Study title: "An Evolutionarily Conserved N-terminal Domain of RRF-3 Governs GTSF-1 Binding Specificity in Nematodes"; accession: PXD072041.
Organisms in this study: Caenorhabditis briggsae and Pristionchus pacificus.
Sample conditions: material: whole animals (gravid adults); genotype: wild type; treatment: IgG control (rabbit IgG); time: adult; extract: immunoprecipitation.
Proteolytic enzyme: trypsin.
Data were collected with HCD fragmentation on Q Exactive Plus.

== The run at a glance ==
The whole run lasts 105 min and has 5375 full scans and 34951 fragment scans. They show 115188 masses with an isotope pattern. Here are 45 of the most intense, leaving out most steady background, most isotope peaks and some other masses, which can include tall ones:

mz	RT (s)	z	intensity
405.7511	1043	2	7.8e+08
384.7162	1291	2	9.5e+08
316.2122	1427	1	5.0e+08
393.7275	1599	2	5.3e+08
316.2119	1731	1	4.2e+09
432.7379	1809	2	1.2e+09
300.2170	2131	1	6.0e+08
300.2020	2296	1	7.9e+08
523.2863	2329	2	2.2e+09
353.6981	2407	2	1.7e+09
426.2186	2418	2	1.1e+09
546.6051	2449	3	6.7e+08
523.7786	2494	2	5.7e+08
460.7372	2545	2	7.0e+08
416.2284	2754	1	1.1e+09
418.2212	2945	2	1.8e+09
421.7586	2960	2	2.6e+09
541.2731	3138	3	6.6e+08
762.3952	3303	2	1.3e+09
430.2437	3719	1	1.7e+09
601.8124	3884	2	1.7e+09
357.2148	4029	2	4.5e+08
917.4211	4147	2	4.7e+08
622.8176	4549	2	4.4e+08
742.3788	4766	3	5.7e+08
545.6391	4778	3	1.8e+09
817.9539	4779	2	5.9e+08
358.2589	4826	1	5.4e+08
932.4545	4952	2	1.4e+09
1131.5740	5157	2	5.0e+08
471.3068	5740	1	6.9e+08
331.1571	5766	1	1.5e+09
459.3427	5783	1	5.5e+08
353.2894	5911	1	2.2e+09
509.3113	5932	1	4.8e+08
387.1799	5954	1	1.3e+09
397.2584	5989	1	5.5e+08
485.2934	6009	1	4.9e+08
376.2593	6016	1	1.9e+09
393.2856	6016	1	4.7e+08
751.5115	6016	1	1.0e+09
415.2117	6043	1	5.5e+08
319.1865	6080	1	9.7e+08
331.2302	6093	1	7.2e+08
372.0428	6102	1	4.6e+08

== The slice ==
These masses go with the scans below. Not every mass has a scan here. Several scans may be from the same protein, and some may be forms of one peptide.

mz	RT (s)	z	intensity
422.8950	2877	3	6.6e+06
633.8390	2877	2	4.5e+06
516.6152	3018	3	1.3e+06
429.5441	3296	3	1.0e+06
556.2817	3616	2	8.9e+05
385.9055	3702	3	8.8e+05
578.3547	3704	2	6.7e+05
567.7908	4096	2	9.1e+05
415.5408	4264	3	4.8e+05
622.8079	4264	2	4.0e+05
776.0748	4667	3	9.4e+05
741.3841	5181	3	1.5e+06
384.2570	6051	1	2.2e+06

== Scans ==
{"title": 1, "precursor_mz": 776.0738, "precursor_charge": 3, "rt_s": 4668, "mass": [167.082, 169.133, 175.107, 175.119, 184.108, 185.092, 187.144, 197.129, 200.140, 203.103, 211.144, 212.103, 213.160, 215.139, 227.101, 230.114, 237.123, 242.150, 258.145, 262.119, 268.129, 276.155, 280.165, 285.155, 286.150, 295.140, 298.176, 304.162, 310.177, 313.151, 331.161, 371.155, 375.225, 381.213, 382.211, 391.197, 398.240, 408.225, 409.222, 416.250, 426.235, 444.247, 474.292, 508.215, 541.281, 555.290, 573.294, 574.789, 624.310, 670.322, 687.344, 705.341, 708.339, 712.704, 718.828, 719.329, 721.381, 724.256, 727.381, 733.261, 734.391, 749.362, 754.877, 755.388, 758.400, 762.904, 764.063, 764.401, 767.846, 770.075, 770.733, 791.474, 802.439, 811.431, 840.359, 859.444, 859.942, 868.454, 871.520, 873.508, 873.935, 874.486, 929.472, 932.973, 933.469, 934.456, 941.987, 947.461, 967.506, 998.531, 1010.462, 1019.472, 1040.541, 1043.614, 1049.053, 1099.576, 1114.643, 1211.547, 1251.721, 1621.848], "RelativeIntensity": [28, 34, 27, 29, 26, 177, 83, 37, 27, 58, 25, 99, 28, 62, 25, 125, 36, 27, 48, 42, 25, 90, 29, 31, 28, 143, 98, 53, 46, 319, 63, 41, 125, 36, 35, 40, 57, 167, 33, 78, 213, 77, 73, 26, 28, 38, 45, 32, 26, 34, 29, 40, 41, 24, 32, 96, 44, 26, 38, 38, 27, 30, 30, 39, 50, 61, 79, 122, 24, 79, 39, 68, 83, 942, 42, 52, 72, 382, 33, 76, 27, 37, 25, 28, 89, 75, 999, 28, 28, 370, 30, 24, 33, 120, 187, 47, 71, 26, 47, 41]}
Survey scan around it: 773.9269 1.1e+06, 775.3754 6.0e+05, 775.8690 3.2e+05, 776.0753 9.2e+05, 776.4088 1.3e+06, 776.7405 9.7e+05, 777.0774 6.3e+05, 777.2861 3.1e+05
Possible peptides:
* GATTLFNPGTDHAGIATQVVVEK [99%]
From: Cap-specific mRNA (nucleoside-2'-O-)-methyltransferase 2 (WBGene00118197, A0A2A6BF34, Pristionchus pacificus)
Peaks accounted for:
mz,ion
941.987,y18++
811.431,y16++
868.454,y17++
998.531,y19++
313.151,b4-H2O+
426.235,b5-H2O+
1049.053,y20++
185.092,int TT-H2O
230.114,b3+
375.225,y3+
1043.614,y10+
212.103,b3-H2O+
276.155,y2+
933.469,y18-NH3++
187.144,int TL-CO
770.075,parent-H2O+++
416.250,a5+
444.247,b5+
873.508,y8+
474.292,y4+
859.942,y17-NH3++
1114.643,y11+
331.161,b4+
215.139,int TL
762.904,y15++
203.103,int TT
258.145,y2-H2O+
1251.721,y12+
1099.576,y21++
262.119,int FN
1621.848,y16+
371.155,int PGTD
197.129,int TL-H2O
1040.541,y20-NH3++
687.344,b7-H2O+
932.973,y18-H2O++
175.107,int TT-CO
734.391,y14++
242.150,int AGI
508.215,int PGTDH

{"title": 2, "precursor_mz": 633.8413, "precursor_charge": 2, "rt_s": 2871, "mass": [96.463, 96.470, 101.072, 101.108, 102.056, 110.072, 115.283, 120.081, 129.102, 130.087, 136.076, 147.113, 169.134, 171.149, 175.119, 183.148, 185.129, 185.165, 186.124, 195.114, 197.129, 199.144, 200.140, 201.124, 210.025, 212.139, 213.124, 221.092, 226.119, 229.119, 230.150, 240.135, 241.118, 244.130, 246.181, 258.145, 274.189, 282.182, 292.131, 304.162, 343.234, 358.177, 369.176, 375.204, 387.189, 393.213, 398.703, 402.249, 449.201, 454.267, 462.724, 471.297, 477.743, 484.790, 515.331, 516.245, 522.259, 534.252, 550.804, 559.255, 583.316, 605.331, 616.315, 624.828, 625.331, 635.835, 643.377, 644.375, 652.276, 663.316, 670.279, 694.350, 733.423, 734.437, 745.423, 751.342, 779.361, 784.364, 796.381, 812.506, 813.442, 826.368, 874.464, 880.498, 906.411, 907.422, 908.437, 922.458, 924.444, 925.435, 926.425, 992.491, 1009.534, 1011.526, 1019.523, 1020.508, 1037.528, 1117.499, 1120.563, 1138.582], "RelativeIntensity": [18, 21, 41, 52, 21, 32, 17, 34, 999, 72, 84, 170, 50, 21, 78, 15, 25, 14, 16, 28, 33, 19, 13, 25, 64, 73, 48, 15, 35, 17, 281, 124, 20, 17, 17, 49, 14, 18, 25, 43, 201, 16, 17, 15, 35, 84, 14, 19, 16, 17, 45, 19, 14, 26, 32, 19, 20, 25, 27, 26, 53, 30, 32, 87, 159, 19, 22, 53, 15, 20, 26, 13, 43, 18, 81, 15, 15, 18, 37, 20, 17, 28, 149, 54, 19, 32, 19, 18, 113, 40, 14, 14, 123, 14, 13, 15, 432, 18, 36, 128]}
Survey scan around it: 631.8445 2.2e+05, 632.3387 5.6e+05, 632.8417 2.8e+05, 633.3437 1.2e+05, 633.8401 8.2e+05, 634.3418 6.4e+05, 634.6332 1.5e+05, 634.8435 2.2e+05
Possible peptides:
* KEEFVYQPVK [99%]
From: Cap-specific mRNA (nucleoside-2'-O-)-methyltransferase 2 (WBGene00118197, A0A2A6BF34, Pristionchus pacificus)
Peaks accounted for:
mz,ion
129.102,y1-H2O+
230.150,a2+
343.234,y3+
147.113,y1+
625.331,parent-NH3++
1138.582,y9+
240.135,b2-H2O+
1009.534,y8+
924.444,b7+
624.828,parent-H2O++
136.076,imm(Y)
130.087,y1-NH3+
880.498,y7+
101.108,a1+
258.145,b2+
462.724,b7++
733.423,y6+
101.072,imm(Q)
796.381,b6+
1120.563,b9+
387.189,b3+
120.081,imm(F)
907.422,b7-NH3+
534.252,b4+
102.056,imm(E)
241.118,b2-NH3+
516.245,b4-H2O+
471.297,y4+
454.267,y4-NH3+
369.176,b3-H2O+
246.181,y2+
779.361,b6-NH3+
992.491,y8-NH3+
398.703,b6++

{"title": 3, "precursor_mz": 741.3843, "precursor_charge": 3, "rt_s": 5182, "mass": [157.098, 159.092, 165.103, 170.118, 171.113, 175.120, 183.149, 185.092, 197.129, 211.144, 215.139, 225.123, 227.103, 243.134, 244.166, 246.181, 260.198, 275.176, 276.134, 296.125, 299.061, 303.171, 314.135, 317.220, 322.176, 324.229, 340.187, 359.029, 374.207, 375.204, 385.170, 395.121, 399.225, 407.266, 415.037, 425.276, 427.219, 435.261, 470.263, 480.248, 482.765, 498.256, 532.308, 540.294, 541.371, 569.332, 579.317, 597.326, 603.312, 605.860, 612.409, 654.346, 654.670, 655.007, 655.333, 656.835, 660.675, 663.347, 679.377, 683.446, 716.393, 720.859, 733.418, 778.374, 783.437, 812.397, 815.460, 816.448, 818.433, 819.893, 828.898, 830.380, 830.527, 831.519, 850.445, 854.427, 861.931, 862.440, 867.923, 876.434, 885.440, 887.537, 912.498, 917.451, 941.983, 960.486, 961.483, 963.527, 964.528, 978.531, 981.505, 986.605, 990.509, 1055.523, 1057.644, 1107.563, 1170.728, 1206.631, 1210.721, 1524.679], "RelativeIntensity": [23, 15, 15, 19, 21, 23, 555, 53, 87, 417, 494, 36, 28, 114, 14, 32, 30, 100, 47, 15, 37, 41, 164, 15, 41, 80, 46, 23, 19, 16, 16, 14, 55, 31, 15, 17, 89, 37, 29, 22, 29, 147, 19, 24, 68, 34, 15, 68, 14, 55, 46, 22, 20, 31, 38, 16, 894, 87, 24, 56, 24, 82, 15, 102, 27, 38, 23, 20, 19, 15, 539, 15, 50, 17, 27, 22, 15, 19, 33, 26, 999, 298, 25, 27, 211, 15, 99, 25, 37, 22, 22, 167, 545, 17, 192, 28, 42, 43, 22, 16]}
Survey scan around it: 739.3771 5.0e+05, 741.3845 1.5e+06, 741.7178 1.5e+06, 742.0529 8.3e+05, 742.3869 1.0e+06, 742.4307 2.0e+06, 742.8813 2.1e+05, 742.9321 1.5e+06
Possible peptides:
* EIPIITDDFVDREFGTGAVK [99%]
From: Cap-specific mRNA (nucleoside-2'-O-)-methyltransferase 2 (WBGene00118197, A0A2A6BF34, Pristionchus pacificus)
Peaks accounted for:
mz,ion
885.440,y16++
660.675,y18+++
183.149,int IP-CO
990.509,y18++
828.898,y15++
215.139,a2+
211.144,int IP
941.983,y17++
243.134,b2+
778.374,y14++
663.347,y12++
720.859,y13++
324.229,int IPI
340.187,b3+
322.176,b3-H2O+
655.333,int PIITDD
964.528,y9+
435.261,b4-H2O+
225.123,b2-H2O+
246.181,y2+
482.765,y9++
876.434,y16-H2O++
679.377,y7+
654.346,y12-H2O++
981.505,y18-H2O++
171.113,int AV
532.308,y6+
425.276,int PIIT
819.893,y15-H2O++
317.220,y3+

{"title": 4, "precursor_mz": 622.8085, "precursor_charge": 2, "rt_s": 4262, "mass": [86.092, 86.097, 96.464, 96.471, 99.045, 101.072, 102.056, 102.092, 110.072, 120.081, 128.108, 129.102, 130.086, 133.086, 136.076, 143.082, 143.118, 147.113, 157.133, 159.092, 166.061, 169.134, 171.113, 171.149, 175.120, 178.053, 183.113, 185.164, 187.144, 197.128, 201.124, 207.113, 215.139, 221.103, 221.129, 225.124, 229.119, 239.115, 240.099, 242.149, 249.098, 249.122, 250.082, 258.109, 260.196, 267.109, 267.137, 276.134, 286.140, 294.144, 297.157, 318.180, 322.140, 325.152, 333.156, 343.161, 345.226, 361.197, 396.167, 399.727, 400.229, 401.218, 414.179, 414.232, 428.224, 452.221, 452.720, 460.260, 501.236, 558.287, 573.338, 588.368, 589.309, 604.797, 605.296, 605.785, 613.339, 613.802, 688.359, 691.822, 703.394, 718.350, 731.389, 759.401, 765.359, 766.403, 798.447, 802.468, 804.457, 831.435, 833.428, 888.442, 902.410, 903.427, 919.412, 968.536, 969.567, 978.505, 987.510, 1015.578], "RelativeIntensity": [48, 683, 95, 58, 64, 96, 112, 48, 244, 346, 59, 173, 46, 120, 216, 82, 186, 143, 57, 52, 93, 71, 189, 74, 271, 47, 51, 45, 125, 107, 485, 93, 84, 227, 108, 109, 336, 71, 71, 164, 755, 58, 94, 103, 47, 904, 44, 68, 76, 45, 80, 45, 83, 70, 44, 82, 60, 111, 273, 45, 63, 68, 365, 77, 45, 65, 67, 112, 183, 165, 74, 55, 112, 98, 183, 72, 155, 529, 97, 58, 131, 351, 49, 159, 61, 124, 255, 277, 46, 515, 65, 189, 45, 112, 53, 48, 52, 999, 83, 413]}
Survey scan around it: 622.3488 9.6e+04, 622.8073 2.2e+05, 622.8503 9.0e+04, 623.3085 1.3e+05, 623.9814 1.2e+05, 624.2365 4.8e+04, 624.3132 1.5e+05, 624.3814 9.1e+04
Possible peptides:
* EHFIEEVWR [99%]
From: Cap-specific mRNA (nucleoside-2'-O-)-methyltransferase 2 (WBGene00118197, A0A2A6BF34, Pristionchus pacificus)
Peaks accounted for:
mz,ion
978.505,y7+
267.109,b2+
249.098,b2-H2O+
86.097,imm(L/I)
613.802,parent-H2O++
831.435,y6+
201.124,int EV-CO
414.179,b3+
718.350,y5+
120.081,imm(F)
229.119,int EV
396.167,b3-H2O+
175.120,y1+
110.072,imm(H)
558.287,y8++
460.260,y3+
589.309,y4+
102.056,a1+
361.197,y2+
239.115,a2+
159.092,imm(W)

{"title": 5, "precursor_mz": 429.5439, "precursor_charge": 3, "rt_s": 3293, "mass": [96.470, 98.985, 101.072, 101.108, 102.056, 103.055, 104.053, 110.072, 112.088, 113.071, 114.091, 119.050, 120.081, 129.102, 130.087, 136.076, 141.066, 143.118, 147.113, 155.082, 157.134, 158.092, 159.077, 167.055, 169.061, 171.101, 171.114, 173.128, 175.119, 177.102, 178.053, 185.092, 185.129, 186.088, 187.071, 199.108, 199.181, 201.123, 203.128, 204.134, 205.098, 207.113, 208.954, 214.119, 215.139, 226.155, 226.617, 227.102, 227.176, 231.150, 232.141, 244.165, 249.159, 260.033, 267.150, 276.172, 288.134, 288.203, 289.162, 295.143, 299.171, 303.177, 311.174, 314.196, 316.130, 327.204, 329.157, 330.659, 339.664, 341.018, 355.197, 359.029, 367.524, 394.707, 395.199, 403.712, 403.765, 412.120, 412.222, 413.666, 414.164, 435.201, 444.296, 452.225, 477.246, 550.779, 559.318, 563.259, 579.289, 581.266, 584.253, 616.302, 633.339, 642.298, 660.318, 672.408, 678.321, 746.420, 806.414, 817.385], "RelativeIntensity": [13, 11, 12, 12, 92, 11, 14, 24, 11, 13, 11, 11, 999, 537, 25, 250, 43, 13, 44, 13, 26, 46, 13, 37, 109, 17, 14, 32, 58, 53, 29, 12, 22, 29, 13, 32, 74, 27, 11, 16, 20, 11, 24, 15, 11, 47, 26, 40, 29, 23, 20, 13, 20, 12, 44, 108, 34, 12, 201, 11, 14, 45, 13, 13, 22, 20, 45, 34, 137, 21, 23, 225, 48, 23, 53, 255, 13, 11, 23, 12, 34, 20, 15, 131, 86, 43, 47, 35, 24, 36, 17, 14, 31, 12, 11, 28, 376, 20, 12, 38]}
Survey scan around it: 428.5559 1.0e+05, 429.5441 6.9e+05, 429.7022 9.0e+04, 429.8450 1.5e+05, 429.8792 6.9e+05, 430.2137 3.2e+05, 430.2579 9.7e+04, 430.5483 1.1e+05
Possible peptides:
* EGFFKPEYGGR [99%]
From: Cap-specific mRNA (nucleoside-2'-O-)-methyltransferase 2 (WBGene00118197, A0A2A6BF34, Pristionchus pacificus)
Peaks accounted for:
mz,ion
120.081,imm(F)
678.321,y6+
403.712,y7++
136.076,imm(Y)
289.162,y3+
339.664,y6++
452.225,y4+
169.061,b2-H2O+
276.172,int FK
102.056,a1+
477.246,y8++
175.119,y1+
177.102,int GF-CO
395.199,y7-NH3++
367.524,y9+++
226.155,int KP
158.092,y1-NH3+
267.150,int FF-CO
550.779,y9++
227.102,int PE
817.385,b7-H2O+
581.266,y5+
563.259,y5-H2O+
330.659,y6-H2O++
199.108,int PE-CO
226.617,y4++
579.289,y10++
355.197,int KPE
394.707,y7-H2O++
316.130,b3-H2O+
205.098,int GF
232.141,y2+
435.201,y4-NH3+
187.071,b2+
159.077,a2+
806.414,y7+
101.108,imm(K)
295.143,int FF
112.088,imm(R-NH3)
Further peaks fit a co-eluting peptide: NAIDGVLR/2 at m/z 429.25, with b2+ 186.088, y2+ 288.203, b3+ 299.171, y4+ 444.296, y5+ 559.318, y6+ 672.408

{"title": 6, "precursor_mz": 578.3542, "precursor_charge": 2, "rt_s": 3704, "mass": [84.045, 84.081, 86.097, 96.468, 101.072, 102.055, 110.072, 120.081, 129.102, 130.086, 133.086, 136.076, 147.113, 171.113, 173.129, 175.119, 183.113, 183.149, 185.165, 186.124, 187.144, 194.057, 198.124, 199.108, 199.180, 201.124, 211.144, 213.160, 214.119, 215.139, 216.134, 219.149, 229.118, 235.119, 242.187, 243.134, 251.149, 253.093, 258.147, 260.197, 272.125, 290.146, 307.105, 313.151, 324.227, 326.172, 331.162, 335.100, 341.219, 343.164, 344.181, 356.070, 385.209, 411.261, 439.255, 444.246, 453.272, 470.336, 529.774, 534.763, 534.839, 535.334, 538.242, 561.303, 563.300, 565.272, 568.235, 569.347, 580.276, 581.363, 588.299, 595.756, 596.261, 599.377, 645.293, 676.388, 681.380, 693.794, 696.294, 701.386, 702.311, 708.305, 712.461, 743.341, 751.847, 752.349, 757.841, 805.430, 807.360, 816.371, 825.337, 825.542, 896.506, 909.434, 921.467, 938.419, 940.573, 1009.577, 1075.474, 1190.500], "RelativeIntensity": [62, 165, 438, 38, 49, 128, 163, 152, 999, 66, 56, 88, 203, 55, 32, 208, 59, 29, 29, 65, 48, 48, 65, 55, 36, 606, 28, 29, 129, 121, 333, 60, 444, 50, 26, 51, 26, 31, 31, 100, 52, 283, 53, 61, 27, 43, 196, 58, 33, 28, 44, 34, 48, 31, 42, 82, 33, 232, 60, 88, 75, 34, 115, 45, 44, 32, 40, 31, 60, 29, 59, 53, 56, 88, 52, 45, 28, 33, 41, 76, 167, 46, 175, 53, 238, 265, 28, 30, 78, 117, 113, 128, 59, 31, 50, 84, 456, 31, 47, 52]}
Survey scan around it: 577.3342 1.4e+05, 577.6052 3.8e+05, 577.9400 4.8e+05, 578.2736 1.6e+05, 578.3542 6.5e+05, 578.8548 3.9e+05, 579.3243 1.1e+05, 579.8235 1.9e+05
Possible peptides:
* SKDIIEPILK [99%]
From: Cap-specific mRNA (nucleoside-2'-O-)-methyltransferase 2 (WBGene00118197, A0A2A6BF34, Pristionchus pacificus)
Peaks accounted for:
mz,ion
129.102,y1-H2O+
940.573,y8+
86.097,imm(L/I)
216.134,b2+
470.336,y4+
147.113,y1+
331.162,b3+
712.461,y6+
84.081,imm(K-NH3)
825.542,y7+
102.055,imm(E)
260.197,y2+
599.377,y5+
444.246,b4+
534.839,y9++
130.086,y1-NH3+
198.124,b2-H2O+
84.045,imm(E-H2O)
313.151,b3-H2O+
896.506,b8+
199.108,b2-NH3+
453.272,int IIEP
569.347,parent-H2O++
581.363,y5-H2O+
324.227,int PIL
242.187,y2-H2O+

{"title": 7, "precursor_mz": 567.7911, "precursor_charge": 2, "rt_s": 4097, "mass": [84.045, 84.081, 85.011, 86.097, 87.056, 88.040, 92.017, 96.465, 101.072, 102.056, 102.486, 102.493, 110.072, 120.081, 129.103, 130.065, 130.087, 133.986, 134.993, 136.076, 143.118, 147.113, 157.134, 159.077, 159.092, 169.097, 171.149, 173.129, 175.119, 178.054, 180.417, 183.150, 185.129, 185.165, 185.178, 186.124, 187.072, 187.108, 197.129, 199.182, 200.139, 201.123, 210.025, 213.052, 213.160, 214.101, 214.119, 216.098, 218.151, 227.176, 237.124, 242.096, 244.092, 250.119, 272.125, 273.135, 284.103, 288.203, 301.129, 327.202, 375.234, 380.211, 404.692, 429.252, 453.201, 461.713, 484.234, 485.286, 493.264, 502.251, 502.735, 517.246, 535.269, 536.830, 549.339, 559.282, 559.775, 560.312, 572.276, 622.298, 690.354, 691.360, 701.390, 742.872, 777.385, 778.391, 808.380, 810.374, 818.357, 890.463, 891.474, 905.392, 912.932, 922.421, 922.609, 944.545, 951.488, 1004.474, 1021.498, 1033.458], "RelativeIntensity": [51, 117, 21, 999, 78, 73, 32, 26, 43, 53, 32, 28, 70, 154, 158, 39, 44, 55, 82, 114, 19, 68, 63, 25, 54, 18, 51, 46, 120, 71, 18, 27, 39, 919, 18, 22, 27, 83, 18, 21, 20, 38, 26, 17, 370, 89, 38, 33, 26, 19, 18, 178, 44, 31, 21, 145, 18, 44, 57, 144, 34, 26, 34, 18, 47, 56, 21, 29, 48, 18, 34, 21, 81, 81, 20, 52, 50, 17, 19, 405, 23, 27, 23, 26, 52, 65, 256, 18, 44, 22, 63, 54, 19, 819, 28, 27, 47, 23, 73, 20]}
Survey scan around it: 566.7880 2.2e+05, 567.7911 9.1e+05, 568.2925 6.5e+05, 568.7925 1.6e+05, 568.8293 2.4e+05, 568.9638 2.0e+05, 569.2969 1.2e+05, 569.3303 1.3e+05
Possible peptides:
* LVNWSC(cam)SLR [99%]
From: Cap-specific mRNA (nucleoside-2'-O-)-methyltransferase 2 (WBGene00118197, A0A2A6BF34, Pristionchus pacificus)
Peaks accounted for:
mz,ion
86.097,imm(L/I)
185.165,a2+
922.421,y7+
622.298,y5+
213.160,b2+
808.380,y6+
273.135,int NW-CO
327.202,b3+
175.119,y1+
535.269,y4+
87.056,imm(N)
1021.498,y8+
301.129,int NW
461.713,y7++
905.392,y7-NH3+
159.092,imm(W)
559.282,parent-NH3++
453.201,y7-NH3++
173.129,int SL-CO
288.203,y2+
201.123,int SL
214.119,int VN
375.234,y3+
502.735,y8-NH3++
404.692,y6++
186.124,int VN-CO

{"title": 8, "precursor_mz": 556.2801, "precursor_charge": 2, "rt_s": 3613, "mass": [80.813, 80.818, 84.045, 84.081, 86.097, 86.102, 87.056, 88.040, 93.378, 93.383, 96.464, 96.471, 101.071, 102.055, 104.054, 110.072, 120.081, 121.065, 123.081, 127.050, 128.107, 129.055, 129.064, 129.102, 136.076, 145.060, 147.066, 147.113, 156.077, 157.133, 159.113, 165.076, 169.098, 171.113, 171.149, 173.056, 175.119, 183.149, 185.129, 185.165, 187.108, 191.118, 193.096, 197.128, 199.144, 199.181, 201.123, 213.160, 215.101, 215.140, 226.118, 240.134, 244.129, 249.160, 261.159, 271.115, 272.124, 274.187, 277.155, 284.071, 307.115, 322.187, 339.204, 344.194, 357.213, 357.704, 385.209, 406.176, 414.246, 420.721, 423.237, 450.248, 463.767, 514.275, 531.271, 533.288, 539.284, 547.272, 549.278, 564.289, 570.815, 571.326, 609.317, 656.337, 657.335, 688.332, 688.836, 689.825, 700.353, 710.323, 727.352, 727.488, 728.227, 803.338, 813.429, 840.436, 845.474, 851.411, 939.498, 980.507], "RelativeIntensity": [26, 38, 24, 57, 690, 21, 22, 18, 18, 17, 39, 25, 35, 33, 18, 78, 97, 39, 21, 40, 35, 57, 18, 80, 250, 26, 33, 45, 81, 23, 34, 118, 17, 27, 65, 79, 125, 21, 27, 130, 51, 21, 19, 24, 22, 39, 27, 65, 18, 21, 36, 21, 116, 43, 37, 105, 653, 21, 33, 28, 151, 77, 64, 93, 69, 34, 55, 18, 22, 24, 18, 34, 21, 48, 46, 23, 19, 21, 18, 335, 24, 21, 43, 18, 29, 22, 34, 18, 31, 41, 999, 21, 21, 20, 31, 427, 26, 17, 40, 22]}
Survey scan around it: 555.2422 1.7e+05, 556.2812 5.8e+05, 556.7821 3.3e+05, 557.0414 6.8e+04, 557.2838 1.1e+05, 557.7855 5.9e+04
Possible peptides:
* GDVIYNQFR [99%]
From: Cap-specific mRNA (nucleoside-2'-O-)-methyltransferase 2 (WBGene00118197, A0A2A6BF34, Pristionchus pacificus)
Peaks accounted for:
mz,ion
727.352,y5+
86.097,imm(L/I)
272.124,b3+
840.436,y6+
564.289,y4+
136.076,imm(Y)
185.165,int VI-CO
175.119,y1+
244.129,a3+
120.081,imm(F)
173.056,b2+
322.187,y2+
357.213,a4+
213.160,int VI
385.209,b4+
187.108,int DV-CO
249.160,int IY-CO
710.323,y5-NH3+
939.498,y7+
101.071,imm(Q)
450.248,y3+
277.155,int IY
145.060,a2+
420.721,y6++
84.045,imm(Q-NH3)
87.056,imm(N)
547.272,parent-H2O++
215.101,int DV
88.040,imm(D)

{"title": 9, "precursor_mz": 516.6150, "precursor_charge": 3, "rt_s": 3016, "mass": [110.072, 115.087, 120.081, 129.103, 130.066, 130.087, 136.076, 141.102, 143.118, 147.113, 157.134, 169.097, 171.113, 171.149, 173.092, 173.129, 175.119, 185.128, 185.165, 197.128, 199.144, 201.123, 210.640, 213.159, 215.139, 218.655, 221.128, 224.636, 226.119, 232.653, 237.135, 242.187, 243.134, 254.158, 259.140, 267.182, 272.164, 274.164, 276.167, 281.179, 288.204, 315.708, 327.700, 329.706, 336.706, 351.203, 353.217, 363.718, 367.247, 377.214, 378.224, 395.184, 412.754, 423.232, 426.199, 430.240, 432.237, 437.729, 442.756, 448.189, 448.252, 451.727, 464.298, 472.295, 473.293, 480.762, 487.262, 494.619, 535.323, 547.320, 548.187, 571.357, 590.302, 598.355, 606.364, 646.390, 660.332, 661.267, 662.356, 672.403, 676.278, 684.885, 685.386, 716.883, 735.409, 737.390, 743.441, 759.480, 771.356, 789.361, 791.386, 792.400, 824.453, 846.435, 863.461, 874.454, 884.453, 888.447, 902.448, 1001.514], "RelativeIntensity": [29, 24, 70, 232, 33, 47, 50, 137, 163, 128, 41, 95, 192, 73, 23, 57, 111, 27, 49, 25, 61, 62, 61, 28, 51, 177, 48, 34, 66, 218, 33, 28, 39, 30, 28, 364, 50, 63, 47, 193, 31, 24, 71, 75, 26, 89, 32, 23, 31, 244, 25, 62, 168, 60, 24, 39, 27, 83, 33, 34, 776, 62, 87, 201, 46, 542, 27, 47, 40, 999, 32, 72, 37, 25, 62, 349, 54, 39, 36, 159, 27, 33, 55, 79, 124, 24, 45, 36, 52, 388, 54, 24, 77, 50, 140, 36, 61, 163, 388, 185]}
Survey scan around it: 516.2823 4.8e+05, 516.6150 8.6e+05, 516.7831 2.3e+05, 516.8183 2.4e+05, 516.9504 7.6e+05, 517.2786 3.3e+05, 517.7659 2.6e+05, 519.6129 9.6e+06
Possible peptides:
* IKDSSEELVVATTR [99%]
From: Cap-specific mRNA (nucleoside-2'-O-)-methyltransferase 2 (WBGene00118197, A0A2A6BF34, Pristionchus pacificus)
Peaks accounted for:
mz,ion
547.320,y5+
448.252,y4+
789.361,b7+
902.448,b8+
646.390,y6+
377.214,y3+
1001.514,b9+
175.119,y1+
274.164,y5++
395.184,b7++
451.727,b8++
771.356,b7-H2O+
276.167,y2+
430.240,y4-H2O+
759.480,y7+
874.454,a8+
259.140,y2-NH3+
242.187,b2+
Further peaks fit a co-eluting peptide: LPRPPPPEM(ox)PASLK/3 at m/z 515.95, with y1+ 147.113, b3+ 367.247, b4+ 464.298, y6+ 662.356, y8+ 888.447

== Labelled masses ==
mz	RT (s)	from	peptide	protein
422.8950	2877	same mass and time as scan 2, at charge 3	KEEFVYQPVK	Cap-specific mRNA (nucleoside-2'-O-)-methyltransferase 2 (A0A2A6BF34)
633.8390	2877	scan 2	KEEFVYQPVK	Cap-specific mRNA (nucleoside-2'-O-)-methyltransferase 2 (A0A2A6BF34)
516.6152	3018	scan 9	IKDSSEELVVATTR	Cap-specific mRNA (nucleoside-2'-O-)-methyltransferase 2 (A0A2A6BF34)
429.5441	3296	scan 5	EGFFKPEYGGR	Cap-specific mRNA (nucleoside-2'-O-)-methyltransferase 2 (A0A2A6BF34)
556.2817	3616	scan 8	GDVIYNQFR	Cap-specific mRNA (nucleoside-2'-O-)-methyltransferase 2 (A0A2A6BF34)
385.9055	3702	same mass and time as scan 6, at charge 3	SKDIIEPILK	Cap-specific mRNA (nucleoside-2'-O-)-methyltransferase 2 (A0A2A6BF34)
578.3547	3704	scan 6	SKDIIEPILK	Cap-specific mRNA (nucleoside-2'-O-)-methyltransferase 2 (A0A2A6BF34)
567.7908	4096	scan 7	LVNWSC(cam)SLR	Cap-specific mRNA (nucleoside-2'-O-)-methyltransferase 2 (A0A2A6BF34)
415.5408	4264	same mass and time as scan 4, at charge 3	EHFIEEVWR	Cap-specific mRNA (nucleoside-2'-O-)-methyltransferase 2 (A0A2A6BF34)
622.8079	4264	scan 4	EHFIEEVWR	Cap-specific mRNA (nucleoside-2'-O-)-methyltransferase 2 (A0A2A6BF34)
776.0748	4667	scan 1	GATTLFNPGTDHAGIATQVVVEK	Cap-specific mRNA (nucleoside-2'-O-)-methyltransferase 2 (A0A2A6BF34)
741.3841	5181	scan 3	EIPIITDDFVDREFGTGAVK	Cap-specific mRNA (nucleoside-2'-O-)-methyltransferase 2 (A0A2A6BF34)
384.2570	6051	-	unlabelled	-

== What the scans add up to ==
- Scans 1, 2, 3, 4, 5, 6, 7, 8 and 9: 9 peptides of Cap-specific mRNA (nucleoside-2'-O-)-methyltransferase 2 (WBGene00118197, A0A2A6BF34, Pristionchus pacificus). These scans cover residues 60-69, 100-110, 156-178, 194-202, 208-216, 258-266, 306-319, 354-373 and 448-457 of its 1699 residues.